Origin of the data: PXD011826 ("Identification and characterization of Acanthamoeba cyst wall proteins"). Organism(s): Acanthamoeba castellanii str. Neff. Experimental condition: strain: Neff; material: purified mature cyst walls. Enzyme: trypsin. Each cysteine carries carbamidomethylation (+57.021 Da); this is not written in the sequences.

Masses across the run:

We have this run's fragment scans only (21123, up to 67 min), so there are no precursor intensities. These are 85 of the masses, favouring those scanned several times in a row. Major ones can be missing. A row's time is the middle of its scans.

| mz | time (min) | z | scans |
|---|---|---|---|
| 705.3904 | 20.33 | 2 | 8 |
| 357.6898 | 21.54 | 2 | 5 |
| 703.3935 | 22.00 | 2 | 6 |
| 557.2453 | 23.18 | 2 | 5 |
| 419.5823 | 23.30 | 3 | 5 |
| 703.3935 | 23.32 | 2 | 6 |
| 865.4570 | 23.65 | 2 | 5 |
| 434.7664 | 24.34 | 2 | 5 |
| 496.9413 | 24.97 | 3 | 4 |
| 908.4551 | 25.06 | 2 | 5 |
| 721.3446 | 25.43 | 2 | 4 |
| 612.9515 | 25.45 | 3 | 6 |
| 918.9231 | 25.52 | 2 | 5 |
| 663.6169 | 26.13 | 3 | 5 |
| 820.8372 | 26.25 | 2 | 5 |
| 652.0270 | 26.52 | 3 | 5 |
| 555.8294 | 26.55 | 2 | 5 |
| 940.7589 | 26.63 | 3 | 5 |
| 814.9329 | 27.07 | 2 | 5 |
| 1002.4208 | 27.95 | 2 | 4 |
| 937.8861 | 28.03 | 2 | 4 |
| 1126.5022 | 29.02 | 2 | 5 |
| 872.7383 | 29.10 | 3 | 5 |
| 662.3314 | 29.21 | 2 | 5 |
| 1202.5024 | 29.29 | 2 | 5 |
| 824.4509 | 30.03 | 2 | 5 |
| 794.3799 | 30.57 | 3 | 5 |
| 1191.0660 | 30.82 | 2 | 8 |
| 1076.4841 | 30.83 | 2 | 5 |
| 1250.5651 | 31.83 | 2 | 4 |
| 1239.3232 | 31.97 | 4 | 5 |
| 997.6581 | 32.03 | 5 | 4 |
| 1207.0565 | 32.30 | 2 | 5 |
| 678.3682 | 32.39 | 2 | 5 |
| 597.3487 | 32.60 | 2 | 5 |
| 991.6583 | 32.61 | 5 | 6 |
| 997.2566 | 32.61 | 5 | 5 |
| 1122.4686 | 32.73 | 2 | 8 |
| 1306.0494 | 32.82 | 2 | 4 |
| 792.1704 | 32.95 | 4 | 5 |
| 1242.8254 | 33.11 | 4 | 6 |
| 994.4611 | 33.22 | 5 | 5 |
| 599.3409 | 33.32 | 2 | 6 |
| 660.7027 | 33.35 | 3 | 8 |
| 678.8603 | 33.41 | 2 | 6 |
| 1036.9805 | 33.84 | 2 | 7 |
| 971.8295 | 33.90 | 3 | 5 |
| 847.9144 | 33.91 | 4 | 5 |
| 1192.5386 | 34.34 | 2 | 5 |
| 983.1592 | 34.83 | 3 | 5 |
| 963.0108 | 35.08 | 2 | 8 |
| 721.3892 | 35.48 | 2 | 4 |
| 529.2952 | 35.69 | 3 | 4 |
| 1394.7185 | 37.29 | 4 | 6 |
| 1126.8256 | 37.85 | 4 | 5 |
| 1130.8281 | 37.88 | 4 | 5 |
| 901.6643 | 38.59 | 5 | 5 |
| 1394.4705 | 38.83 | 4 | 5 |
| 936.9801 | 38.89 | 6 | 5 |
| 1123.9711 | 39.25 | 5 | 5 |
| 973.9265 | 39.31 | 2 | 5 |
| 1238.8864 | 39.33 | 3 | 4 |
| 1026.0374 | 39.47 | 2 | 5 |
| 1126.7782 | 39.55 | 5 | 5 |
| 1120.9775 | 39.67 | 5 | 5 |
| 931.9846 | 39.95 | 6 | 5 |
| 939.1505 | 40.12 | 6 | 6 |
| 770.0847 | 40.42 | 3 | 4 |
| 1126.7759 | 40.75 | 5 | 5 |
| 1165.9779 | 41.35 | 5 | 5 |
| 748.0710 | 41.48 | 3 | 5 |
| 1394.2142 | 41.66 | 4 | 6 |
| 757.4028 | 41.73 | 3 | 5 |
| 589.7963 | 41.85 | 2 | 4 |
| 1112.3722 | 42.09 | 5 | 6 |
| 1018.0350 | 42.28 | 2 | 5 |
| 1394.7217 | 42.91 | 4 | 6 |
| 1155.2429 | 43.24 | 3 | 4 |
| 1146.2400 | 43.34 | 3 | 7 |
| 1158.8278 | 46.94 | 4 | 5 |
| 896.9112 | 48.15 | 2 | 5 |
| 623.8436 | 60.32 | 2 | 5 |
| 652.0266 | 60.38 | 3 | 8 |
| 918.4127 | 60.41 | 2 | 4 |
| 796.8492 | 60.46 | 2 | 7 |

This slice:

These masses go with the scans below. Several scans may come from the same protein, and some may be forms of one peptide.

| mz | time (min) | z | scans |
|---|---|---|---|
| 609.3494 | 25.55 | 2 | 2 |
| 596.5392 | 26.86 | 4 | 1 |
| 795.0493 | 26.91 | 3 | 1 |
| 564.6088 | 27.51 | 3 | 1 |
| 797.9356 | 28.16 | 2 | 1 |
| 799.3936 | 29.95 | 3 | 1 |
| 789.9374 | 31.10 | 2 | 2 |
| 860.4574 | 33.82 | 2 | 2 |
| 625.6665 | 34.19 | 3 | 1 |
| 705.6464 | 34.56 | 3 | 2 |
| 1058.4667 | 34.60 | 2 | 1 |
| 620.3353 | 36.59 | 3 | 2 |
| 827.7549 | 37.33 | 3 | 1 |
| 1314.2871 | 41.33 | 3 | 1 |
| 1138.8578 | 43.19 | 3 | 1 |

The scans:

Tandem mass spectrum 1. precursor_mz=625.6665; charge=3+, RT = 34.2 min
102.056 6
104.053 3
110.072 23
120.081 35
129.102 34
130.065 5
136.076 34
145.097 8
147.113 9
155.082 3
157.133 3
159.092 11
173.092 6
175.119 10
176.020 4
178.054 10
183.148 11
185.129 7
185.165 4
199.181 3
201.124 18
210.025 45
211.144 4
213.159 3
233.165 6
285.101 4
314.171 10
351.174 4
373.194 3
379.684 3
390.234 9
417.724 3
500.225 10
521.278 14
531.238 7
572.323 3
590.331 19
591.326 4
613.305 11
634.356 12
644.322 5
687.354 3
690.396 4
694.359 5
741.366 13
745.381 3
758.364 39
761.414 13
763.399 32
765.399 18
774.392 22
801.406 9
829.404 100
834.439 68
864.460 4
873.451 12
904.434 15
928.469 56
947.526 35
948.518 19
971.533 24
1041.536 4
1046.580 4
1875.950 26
Interpreted peaks: y1 = 147.11, y3 = 390.23, y4 = 521.28, y5 = 634.36, y6 = 763.40, y7 = 834.44, y7(2+) = 417.72, y8 = 947.53, y9 = 1046.58, b2 = 285.10, b4 = 531.24, b5 = 644.32, b6(2+) = 351.17, b7 = 758.36, b7(2+) = 379.68, b8 = 829.40, b9 = 928.47, b10 = 1041.54, y1-H2O = 129.10, y6-H2O = 745.38, y6-H2O(2+) = 373.19, b8-CH4SO = 765.40, a8 = 801.41, internal LA-CO = 157.13, internal LA = 185.13, internal VL-CO = 185.17, internal VL = 213.16, internal LAE = 314.17, E immonium = 102.06, M immonium = 104.05, H immonium = 110.07, F immonium = 120.08
First choice: HM[Oxidation]VFLGGAVLAEIMKDK [near certain, 99%]
Source protein: Actin-related protein 2 (ACA1_074650, L8HGQ4)

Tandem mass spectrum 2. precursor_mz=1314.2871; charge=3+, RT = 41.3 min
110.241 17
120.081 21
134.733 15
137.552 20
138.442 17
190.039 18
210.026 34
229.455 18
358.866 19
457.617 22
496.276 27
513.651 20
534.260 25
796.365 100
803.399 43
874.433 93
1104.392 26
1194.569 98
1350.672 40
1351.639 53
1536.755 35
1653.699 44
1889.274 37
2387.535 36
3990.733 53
Interpreted peaks: y4 = 534.26, y6 = 796.37, y10 = 1194.57, y12 = 1350.67, y14 = 1536.76, b7 = 803.40, b8 = 874.43, F immonium = 120.08
First choice: IGAERFEAPECMFNPALVDQESVGVGELVFDCINK [toss-up, 60%] / anything else [toss-up, 40%]
Source protein: Actin-related protein 2 (ACA1_074650, L8HGQ4), if the peptide is right

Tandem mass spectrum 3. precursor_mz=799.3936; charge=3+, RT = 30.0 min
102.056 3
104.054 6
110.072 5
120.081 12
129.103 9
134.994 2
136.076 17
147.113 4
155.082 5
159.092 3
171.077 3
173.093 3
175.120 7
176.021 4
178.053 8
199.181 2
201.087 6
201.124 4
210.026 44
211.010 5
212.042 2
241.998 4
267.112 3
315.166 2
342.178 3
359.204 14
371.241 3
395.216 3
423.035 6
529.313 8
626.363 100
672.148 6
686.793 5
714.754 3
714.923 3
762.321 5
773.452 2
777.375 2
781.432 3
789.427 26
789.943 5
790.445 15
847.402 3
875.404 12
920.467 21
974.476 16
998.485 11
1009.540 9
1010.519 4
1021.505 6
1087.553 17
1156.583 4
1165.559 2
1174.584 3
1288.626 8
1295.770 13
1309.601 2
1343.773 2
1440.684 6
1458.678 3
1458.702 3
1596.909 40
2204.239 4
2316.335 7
Interpreted peaks: y1 = 175.12, y3 = 359.20, y5 = 529.31, y6 = 626.36, y7 = 789.43, y7(2+) = 395.22, y8 = 920.47, y9 = 1021.51, y11 = 1165.56, b2 = 201.09, b6 = 762.32, b7 = 875.40, b8 = 974.48, b9 = 1087.55, b10 = 1174.58, b12 = 1288.63, y3-NH3 = 342.18, b10-H2O = 1156.58, b14-H2O = 1458.70, a2 = 173.09, internal PG = 155.08, internal LS = 201.12, internal LSGG = 315.17, E immonium = 102.06, M immonium = 104.05, H immonium = 110.07, F immonium = 120.08, Y immonium = 136.08
First choice: AEFYNHIVLSGGSTMYPGLPSR [near certain, 99%]
Source protein: Actin-related protein 2 (ACA1_074650, L8HGQ4)

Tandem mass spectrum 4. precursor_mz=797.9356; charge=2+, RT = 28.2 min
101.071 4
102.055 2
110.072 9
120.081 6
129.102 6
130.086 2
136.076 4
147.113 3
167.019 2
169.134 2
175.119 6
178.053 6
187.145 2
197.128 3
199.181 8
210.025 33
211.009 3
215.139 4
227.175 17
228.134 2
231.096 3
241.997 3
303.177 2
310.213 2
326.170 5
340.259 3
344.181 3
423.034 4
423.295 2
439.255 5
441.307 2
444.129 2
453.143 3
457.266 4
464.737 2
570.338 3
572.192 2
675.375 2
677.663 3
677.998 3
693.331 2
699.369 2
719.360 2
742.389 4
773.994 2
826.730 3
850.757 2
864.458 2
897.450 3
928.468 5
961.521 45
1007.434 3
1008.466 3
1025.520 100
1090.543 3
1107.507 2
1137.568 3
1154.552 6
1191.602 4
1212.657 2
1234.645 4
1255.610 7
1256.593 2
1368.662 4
Interpreted peaks: y1 = 175.12, y8 = 928.47, y8(2+) = 464.74, y10 = 1154.55, y11 = 1255.61, b2 = 227.18, b3 = 340.26, b4 = 441.31, y9-CH4SO = 961.52, b4-H2O = 423.30, a2 = 199.18, internal LT-CO = 187.15, internal LT-H2O = 197.13, internal LT = 215.14, internal TE = 231.10, internal LTE-H2O = 326.17, internal LTE = 344.18, internal LLTE = 457.27, E immonium = 102.06
First choice: ILLTEPPM[Oxidation]NPLANR [near certain, 99%]
Source protein: Actin-related protein 2 (ACA1_074650, L8HGQ4)

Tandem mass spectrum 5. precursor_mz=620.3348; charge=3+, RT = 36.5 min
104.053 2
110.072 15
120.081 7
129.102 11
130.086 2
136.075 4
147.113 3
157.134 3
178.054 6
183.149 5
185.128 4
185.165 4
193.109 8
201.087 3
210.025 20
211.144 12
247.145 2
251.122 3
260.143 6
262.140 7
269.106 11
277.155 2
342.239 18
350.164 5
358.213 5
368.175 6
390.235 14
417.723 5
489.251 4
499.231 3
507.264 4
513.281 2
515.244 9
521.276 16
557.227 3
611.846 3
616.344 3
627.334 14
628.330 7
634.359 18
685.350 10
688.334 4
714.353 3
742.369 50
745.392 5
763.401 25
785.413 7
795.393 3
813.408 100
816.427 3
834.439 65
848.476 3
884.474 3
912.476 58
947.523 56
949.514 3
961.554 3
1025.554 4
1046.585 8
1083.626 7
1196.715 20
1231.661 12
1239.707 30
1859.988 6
Against scan 1, the neutral mass is about 16.00 Da lighter. Recurring here: that scan's y3, y4, y5, y6, y7, y7(2+), y8 and y9. Moved by the same mass: scan 1's b2 to 269.11, b4 to 515.24, b5 to 628.33, b7 to 742.37, b8 to 813.41.
Interpreted peaks: y1 = 147.11, y2 = 262.14, y3 = 390.24, y4 = 521.28, y5 = 634.36, y6 = 763.40, y7 = 834.44, y7(2+) = 417.72, y8 = 947.52, y9 = 1046.59, y12 = 1231.66, y12(2+) = 616.34, b2 = 269.11, b3 = 368.18, b4 = 515.24, b5 = 628.33, b6 = 685.35, b7 = 742.37, b8 = 813.41, b9 = 912.48, b10 = 1025.55, b10(2+) = 513.28, y1-H2O = 129.10, y1-NH3 = 130.09, y6-H2O = 745.39, y7-H2O = 816.43, b3-H2O = 350.16, b8-H2O = 795.39, a8 = 785.41, internal LA-CO = 157.13, internal LA = 185.13, internal AE = 201.09, internal VF = 247.15, internal MK = 260.14, M immonium = 104.05, H immonium = 110.07, F immonium = 120.08
First choice: HMVFLGGAVLAEIMKDK [near certain, 99%]
Source protein: Actin-related protein 2 (ACA1_074650, L8HGQ4)

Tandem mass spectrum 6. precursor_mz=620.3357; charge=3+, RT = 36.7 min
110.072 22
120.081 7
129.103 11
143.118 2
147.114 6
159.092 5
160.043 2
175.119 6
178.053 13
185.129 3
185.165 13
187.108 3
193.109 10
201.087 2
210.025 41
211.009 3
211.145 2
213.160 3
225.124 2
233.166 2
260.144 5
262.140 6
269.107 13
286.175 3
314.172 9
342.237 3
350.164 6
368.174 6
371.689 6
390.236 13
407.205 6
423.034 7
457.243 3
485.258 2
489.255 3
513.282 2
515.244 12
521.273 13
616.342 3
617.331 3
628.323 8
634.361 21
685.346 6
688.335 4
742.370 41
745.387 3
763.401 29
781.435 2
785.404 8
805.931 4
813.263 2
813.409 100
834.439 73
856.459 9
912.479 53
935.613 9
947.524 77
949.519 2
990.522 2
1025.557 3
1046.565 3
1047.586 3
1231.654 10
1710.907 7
Same precursor as scan 5 and at about the same time. Recurring here: scan 5's y3, y4, y5, y6, y7, y8, y12 and y12(2+).
Interpreted peaks: y1 = 147.11, y2 = 262.14, y3 = 390.24, y4 = 521.27, y5 = 634.36, y6 = 763.40, y7 = 834.44, y8 = 947.52, y12 = 1231.65, y12(2+) = 616.34, b2 = 269.11, b3 = 368.17, b4 = 515.24, b5 = 628.32, b6 = 685.35, b7 = 742.37, b7(2+) = 371.69, b8 = 813.41, b8(2+) = 407.21, b9 = 912.48, b10 = 1025.56, b10(2+) = 513.28, y1-H2O = 129.10, y3-NH3(2+) = 187.11, y5-NH3 = 617.33, y6-H2O = 745.39, b3-H2O = 350.16, internal LA = 185.13, internal VL-CO = 185.17, internal AE = 201.09, internal VL = 213.16, internal MK = 260.14, internal LAE = 314.17, H immonium = 110.07, F immonium = 120.08
First choice: HMVFLGGAVLAEIMKDK [near certain, 99%]
Source protein: Actin-related protein 2 (ACA1_074650, L8HGQ4)

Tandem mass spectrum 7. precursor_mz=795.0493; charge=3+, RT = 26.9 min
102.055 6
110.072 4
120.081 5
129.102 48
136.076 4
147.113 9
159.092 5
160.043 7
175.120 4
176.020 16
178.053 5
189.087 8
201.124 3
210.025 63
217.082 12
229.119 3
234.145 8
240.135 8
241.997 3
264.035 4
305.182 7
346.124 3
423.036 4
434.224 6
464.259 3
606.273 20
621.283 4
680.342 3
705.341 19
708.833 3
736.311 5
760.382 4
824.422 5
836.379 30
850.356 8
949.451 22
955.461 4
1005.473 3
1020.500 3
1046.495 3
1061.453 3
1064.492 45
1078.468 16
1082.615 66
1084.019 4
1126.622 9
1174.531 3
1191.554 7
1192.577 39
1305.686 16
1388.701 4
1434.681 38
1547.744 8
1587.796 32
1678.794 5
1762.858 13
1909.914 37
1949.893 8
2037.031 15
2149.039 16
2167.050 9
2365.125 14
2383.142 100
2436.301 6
Interpreted peaks: y1 = 147.11, y2 = 234.15, y3 = 305.18, y4 = 434.22, y6 = 606.27, y7 = 705.34, y8 = 836.38, y9 = 949.45, y10 = 1064.49, y11 = 1192.58, y12 = 1305.69, y15(2+) = 824.42, y16 = 1762.86, y17 = 1909.91, y17(2+) = 955.46, y19 = 2167.05, y19(2+) = 1084.02, b2 = 217.08, b3 = 346.12, b5 = 621.28, b6 = 736.31, b7 = 850.36, b9 = 1078.47, b10 = 1191.55, b12 = 1434.68, b13 = 1547.74, b14 = 1678.79, b17 = 1949.89, y1-H2O = 129.10, y10-H2O = 1046.50, y19-H2O = 2149.04, b9-NH3 = 1061.45, b10-NH3 = 1174.53, b12-H2O(2+) = 708.83, a2 = 189.09, prec = 2383.14, internal VE-CO = 201.12, internal VE = 229.12, E immonium = 102.06, F immonium = 120.08
First choice: SEEKFDNVEIKDIMVGDEASK [near certain, 99%]
Source protein: Actin-related protein 2 (ACA1_074650, L8HGQ4)

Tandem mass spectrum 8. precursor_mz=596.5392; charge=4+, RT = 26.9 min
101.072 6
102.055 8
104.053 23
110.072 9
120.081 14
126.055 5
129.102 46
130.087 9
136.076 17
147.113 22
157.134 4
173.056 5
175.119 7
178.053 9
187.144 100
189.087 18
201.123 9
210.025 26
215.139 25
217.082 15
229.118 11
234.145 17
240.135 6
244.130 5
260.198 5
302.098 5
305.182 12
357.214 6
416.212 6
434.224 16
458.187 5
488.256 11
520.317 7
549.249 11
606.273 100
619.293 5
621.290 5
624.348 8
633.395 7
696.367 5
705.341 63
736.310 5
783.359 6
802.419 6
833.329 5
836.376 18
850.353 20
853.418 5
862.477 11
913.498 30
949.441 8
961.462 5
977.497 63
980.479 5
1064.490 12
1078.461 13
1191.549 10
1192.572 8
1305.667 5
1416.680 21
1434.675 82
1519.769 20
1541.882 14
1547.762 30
The same neutral mass as scan 7, at another charge and at about the same time. Recurring here: that scan's y3, y4, y6, y7, y8, y10, y11 and y12.
Interpreted peaks: y1 = 147.11, y2 = 234.15, y3 = 305.18, y4 = 434.22, y5 = 549.25, y6 = 606.27, y7 = 705.34, y8 = 836.38, y10 = 1064.49, y11 = 1192.57, y12 = 1305.67, b2 = 217.08, b5 = 621.29, b6 = 736.31, b7 = 850.35, b9 = 1078.46, b10 = 1191.55, b12 = 1434.68, b13 = 1547.76, y1-H2O = 129.10, y1-NH3 = 130.09, y4-H2O = 416.21, b7-NH3 = 833.33, b12-H2O = 1416.68, a2 = 189.09, a13 = 1519.77, internal GD = 173.06, internal VE-CO = 201.12, internal VE = 229.12, internal KD = 244.13, internal GDE = 302.10, internal IKD = 357.21, internal DNVE = 458.19, internal KDIM = 488.26, E immonium = 102.06, M immonium = 104.05, F immonium = 120.08
First choice: SEEKFDNVEIKDIMVGDEASK [near certain, 99%]
Source protein: Actin-related protein 2 (ACA1_074650, L8HGQ4)

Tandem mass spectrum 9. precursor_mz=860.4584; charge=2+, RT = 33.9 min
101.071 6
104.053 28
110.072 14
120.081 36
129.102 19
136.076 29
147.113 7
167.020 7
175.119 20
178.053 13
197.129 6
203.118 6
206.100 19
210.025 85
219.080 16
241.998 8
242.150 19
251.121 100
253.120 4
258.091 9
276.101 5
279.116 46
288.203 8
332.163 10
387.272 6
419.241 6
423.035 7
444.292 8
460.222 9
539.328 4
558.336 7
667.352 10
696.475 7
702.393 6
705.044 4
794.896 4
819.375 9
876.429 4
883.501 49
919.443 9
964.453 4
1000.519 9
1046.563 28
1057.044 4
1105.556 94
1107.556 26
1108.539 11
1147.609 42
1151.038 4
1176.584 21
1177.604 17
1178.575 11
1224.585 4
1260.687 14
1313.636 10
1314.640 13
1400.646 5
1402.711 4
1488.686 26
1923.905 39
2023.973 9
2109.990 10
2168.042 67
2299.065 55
Interpreted peaks: y1 = 175.12, y3 = 387.27, y4 = 444.29, y5 = 558.34, y8 = 883.50, y9 = 1046.56, y10 = 1147.61, y11 = 1260.69, b2 = 219.08, b3 = 332.16, b4 = 460.22, Q immonium = 101.07, M immonium = 104.05, Y immonium = 136.08
First choice: SMLQITYPLDNGIVR [near certain, 98%]
Source protein: Actin-related protein 2 (ACA1_074650, L8HGQ4)

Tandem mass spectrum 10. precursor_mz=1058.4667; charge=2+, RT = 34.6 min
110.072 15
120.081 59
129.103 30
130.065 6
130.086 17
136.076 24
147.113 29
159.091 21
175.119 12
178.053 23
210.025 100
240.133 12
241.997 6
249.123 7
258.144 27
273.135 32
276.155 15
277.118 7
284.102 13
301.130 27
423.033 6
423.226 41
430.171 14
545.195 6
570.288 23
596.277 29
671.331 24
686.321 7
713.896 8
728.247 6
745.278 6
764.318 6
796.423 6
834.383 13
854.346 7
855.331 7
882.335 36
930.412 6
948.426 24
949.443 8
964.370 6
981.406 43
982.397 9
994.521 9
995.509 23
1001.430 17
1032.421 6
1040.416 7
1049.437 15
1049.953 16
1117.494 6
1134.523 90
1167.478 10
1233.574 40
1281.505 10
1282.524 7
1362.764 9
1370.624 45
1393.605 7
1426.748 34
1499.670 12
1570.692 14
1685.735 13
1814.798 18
Interpreted peaks: y1 = 147.11, y2 = 276.16, y3 = 423.23, y4 = 570.29, y5 = 671.33, y8 = 1134.52, y9 = 1233.57, y11 = 1499.67, y13 = 1685.74, y14 = 1814.80, b2 = 301.13, b3 = 430.17, b4 = 545.20, b6 = 745.28, b7 = 882.34, b8 = 981.41, b9 = 1167.48, b10 = 1281.51, y1-H2O = 129.10, y1-NH3 = 130.09, y2-H2O = 258.14, y8-NH3 = 1117.49, y13-H2O(2+) = 834.38, b2-NH3 = 284.10, b6-NH3 = 728.25, b8-NH3 = 964.37, b12-H2O(2+) = 764.32, a2 = 273.14, a7 = 854.35, prec-NH3(2+) = 1049.44, internal TF = 249.12, internal FE = 277.12, H immonium = 110.07, F immonium = 120.08, Y immonium = 136.08, W immonium = 159.09
First choice: NWEDAEHVWNYTFFEK with an M+1 precursor [near certain, 99%]
Source protein: Actin-related protein 2 (ACA1_074650, L8HGQ4)

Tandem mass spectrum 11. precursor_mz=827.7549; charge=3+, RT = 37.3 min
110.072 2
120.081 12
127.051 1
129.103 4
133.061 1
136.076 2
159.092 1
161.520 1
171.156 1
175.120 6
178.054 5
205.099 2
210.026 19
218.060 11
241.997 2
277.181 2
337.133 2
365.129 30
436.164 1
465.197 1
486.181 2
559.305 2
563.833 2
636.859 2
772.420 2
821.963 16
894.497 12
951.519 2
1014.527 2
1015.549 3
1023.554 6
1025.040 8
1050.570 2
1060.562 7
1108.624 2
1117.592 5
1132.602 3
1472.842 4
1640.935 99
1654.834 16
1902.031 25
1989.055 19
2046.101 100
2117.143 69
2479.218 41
Interpreted peaks: y1 = 175.12, y11(2+) = 636.86, y13 = 1472.84, y15 = 1640.94, y16(2+) = 894.50, y17 = 1902.03, y17(2+) = 951.52, y18 = 1989.06, y19 = 2046.10, y19(2+) = 1023.55, y20 = 2117.14, y21(2+) = 1132.60, b2 = 218.06, b3 = 365.13, b4 = 436.16, y10-NH3 = 1108.62, y20-NH3(2+) = 1050.57, a3 = 337.13, internal GF = 205.10, F immonium = 120.08
First choice: CGFAGSNFPASIFPSMVGRPILR [very likely, 90%]
Source protein: Actin-related protein 2 (ACA1_074650, L8HGQ4)

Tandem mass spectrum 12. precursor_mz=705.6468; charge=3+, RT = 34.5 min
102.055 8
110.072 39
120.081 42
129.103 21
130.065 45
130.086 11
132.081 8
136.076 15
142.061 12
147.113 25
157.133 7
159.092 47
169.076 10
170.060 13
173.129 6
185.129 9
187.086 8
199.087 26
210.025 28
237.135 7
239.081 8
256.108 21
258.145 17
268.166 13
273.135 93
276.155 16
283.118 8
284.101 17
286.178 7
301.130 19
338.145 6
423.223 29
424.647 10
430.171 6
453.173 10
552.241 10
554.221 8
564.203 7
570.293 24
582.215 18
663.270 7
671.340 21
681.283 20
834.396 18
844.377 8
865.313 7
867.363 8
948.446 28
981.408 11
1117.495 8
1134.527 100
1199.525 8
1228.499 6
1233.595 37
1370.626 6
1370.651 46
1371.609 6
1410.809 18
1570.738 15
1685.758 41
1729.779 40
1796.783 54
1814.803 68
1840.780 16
Interpreted peaks: y1 = 147.11, y2 = 276.16, y3 = 423.22, y4 = 570.29, y5 = 671.34, y6 = 834.40, y7 = 948.45, y8 = 1134.53, y9 = 1233.60, y10 = 1370.65, y12 = 1570.74, y13 = 1685.76, y14 = 1814.80, b2 = 301.13, b3 = 430.17, b8 = 981.41, y1-H2O = 129.10, y1-NH3 = 130.09, y2-H2O = 258.15, y8-NH3 = 1117.50, y14-H2O = 1796.78, b2-H2O = 283.12, b2-NH3 = 284.10, b7-NH3 = 865.31, a2 = 273.14, internal HV = 237.14, internal AEH = 338.15, internal DAEH = 453.17, E immonium = 102.06, H immonium = 110.07, F immonium = 120.08, Y immonium = 136.08, W immonium = 159.09
First choice: NWEDAEHVWNYTFFEK [near certain, 98%]
Source protein: Actin-related protein 2 (ACA1_074650, L8HGQ4)

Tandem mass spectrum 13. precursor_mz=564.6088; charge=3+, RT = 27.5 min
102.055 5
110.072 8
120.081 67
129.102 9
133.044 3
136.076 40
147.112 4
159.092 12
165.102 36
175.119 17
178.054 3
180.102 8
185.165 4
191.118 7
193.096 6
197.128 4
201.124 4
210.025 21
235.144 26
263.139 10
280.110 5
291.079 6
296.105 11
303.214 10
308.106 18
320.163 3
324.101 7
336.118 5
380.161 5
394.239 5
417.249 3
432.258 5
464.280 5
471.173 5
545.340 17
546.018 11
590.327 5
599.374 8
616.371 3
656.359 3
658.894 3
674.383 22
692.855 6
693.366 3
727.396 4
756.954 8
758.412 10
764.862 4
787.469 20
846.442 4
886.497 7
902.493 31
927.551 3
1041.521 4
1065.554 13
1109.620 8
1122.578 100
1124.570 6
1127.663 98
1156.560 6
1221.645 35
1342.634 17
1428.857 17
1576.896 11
Interpreted peaks: y1 = 175.12, y2 = 303.21, y3 = 432.26, y4 = 545.34, y5 = 674.38, y6 = 787.47, y6(2+) = 394.24, y7 = 902.49, y8 = 1065.55, y9 = 1122.58, y10 = 1221.65, y11(2+) = 692.86, b2 = 308.11, b3 = 471.17, a2 = 280.11, internal YV-CO = 235.14, internal YV = 263.14, internal CY-CO = 296.11, internal YVG = 320.16, internal CY = 324.10, internal GYD = 336.12, E immonium = 102.06, F immonium = 120.08, C(cam) immonium = 133.04, Y immonium = 136.08
First choice: FCYVGYDLELEKR [near certain, 99%]
Source protein: Actin-related protein 2 (ACA1_074650, L8HGQ4)

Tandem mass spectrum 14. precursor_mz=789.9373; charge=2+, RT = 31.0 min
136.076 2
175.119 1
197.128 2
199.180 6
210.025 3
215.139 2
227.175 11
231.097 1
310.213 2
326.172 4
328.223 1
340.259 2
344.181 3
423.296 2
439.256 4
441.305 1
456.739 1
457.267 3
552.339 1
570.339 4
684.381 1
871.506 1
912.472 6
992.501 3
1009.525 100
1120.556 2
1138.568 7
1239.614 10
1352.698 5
Relative to scan 4, the neutral mass is about 16.00 Da lighter. Recurring here: scan 4's b2, b3, b4 and y1. Moved by the same mass, divided by the ion's charge: that scan's y8 to 912.47, y8(2+) to 456.74, y10 to 1138.57, y11 to 1239.61.
Interpreted peaks: y1 = 175.12, y6 = 684.38, y8 = 912.47, y8(2+) = 456.74, y10 = 1138.57, y11 = 1239.61, y12 = 1352.70, b2 = 227.18, b3 = 340.26, b4 = 441.31, y10-H2O = 1120.56, b4-H2O = 423.30, b5-H2O = 552.34, a2 = 199.18, internal LT-H2O = 197.13, internal LT = 215.14, internal TE = 231.10, internal LLT-H2O = 310.21, internal LTE-H2O = 326.17, internal LLT = 328.22, internal LTE = 344.18, internal LLTE = 457.27
First choice: ILLTEPPMNPLANR [near certain, 99%]
Source protein: Actin-related protein 2 (ACA1_074650, L8HGQ4)

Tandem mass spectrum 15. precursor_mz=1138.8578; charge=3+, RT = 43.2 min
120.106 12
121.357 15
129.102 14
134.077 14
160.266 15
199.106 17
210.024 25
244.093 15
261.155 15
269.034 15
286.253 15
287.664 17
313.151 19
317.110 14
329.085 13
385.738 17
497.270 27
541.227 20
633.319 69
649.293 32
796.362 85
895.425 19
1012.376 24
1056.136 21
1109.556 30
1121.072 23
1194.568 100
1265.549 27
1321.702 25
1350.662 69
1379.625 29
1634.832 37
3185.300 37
Interpreted peaks: y2 = 261.16, y5 = 649.29, y6 = 796.36, y7 = 895.43, y10 = 1194.57, y12 = 1350.66, b8 = 1012.38, y1-H2O = 129.10
First choice: FEAPECMFNPALVDQESVGVGELVFDCINK [toss-up, 60%] / anything else [toss-up, 40%]
Source protein: Actin-related protein 2 (ACA1_074650, L8HGQ4), if the peptide is right

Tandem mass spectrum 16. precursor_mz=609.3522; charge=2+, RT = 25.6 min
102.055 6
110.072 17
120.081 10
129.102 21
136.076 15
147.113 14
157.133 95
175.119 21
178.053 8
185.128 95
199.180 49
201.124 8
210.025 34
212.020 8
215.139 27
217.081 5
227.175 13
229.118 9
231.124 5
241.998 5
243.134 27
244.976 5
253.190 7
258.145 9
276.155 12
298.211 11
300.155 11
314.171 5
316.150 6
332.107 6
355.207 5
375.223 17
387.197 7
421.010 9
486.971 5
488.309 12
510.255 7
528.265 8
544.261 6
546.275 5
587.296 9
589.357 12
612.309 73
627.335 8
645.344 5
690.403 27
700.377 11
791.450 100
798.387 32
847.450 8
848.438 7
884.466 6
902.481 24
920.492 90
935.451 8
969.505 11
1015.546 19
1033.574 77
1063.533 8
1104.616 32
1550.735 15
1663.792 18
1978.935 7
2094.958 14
Interpreted peaks: y1 = 147.11, y2 = 276.16, y3 = 375.22, y4 = 488.31, y5 = 589.36, y6 = 690.40, y7 = 791.45, y8 = 920.49, y9 = 1033.57, y10 = 1104.62, b2 = 185.13, b3 = 298.21, y1-H2O = 129.10, y2-H2O = 258.15, y8-H2O = 902.48, a2 = 157.13, internal VE-CO = 201.12, internal TL = 215.14, internal VE = 229.12, internal LE = 243.13, internal ALE = 314.17, E immonium = 102.06
First choice: LALETTTLVEK [near certain, 99%]
Source protein: Actin-related protein 2 (ACA1_074650, L8HGQ4)

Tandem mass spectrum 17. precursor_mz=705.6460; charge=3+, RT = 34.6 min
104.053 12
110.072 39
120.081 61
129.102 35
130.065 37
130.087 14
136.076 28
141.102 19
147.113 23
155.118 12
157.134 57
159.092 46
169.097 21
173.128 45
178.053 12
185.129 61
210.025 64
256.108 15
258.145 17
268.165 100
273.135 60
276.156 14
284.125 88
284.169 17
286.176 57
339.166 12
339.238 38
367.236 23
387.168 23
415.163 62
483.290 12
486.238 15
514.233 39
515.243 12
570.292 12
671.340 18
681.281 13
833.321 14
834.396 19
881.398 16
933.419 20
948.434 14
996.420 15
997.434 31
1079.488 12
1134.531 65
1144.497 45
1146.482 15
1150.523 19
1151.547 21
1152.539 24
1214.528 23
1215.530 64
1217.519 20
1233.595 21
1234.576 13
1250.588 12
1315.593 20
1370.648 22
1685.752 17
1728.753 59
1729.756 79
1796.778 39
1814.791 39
The same precursor as scan 12 and at about the same time. Recurring here: scan 12's y5, y6, y7, y8, y9, y10, y13 and y14.
Interpreted peaks: y1 = 147.11, y2 = 276.16, y4 = 570.29, y5 = 671.34, y6 = 834.40, y7 = 948.43, y8 = 1134.53, y9 = 1233.60, y10 = 1370.65, y13 = 1685.75, y14 = 1814.79, y1-H2O = 129.10, y1-NH3 = 130.09, y2-H2O = 258.15, y14-H2O = 1796.78, a2 = 273.14, H immonium = 110.07, F immonium = 120.08, Y immonium = 136.08, W immonium = 159.09
First choice: NWEDAEHVWNYTFFEK [near certain, 99%]
Source protein: Actin-related protein 2 (ACA1_074650, L8HGQ4)

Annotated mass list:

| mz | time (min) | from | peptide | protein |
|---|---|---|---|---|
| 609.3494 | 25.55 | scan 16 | LALETTTLVEK | Actin-related protein 2 (L8HGQ4) |
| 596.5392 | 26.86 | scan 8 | SEEKFDNVEIKDIMVGDEASK | Actin-related protein 2 (L8HGQ4) |
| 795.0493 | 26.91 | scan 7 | SEEKFDNVEIKDIMVGDEASK | Actin-related protein 2 (L8HGQ4) |
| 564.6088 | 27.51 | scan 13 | FCYVGYDLELEKR | Actin-related protein 2 (L8HGQ4) |
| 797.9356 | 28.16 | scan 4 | ILLTEPPM[Oxidation]NPLANR | Actin-related protein 2 (L8HGQ4) |
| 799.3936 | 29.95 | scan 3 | AEFYNHIVLSGGSTMYPGLPSR | Actin-related protein 2 (L8HGQ4) |
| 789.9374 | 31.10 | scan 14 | ILLTEPPMNPLANR | Actin-related protein 2 (L8HGQ4) |
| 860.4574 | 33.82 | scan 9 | SMLQITYPLDNGIVR | Actin-related protein 2 (L8HGQ4) |
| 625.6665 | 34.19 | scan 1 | HM[Oxidation]VFLGGAVLAEIMKDK | Actin-related protein 2 (L8HGQ4) |
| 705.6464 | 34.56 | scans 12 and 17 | NWEDAEHVWNYTFFEK | Actin-related protein 2 (L8HGQ4) |
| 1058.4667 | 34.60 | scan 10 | NWEDAEHVWNYTFFEK with an M+1 precursor | Actin-related protein 2 (L8HGQ4) |
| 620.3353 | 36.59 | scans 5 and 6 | HMVFLGGAVLAEIMKDK | Actin-related protein 2 (L8HGQ4) |
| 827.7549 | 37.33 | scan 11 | CGFAGSNFPASIFPSMVGRPILR | Actin-related protein 2 (L8HGQ4) |
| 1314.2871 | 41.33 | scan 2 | IGAERFEAPECMFNPALVDQESVGVGELVFDCINK (uncertain) | Actin-related protein 2 (L8HGQ4), if the peptide is right |
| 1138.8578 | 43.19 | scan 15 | FEAPECMFNPALVDQESVGVGELVFDCINK (uncertain) | Actin-related protein 2 (L8HGQ4), if the peptide is right |

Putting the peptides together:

- Scans 1, 3, 4, 5, 6, 7, 8, 9, 10, 11, 12, 13, 14, 16 and 17: 9 peptides of Actin-related protein 2 (ACA1_074650, L8HGQ4). These scans cover residues 19-62, 65-95, 105-118, 218-241, 293-314 and 350-366 of its 388 residues. Scans 2 and 15 may belong here too.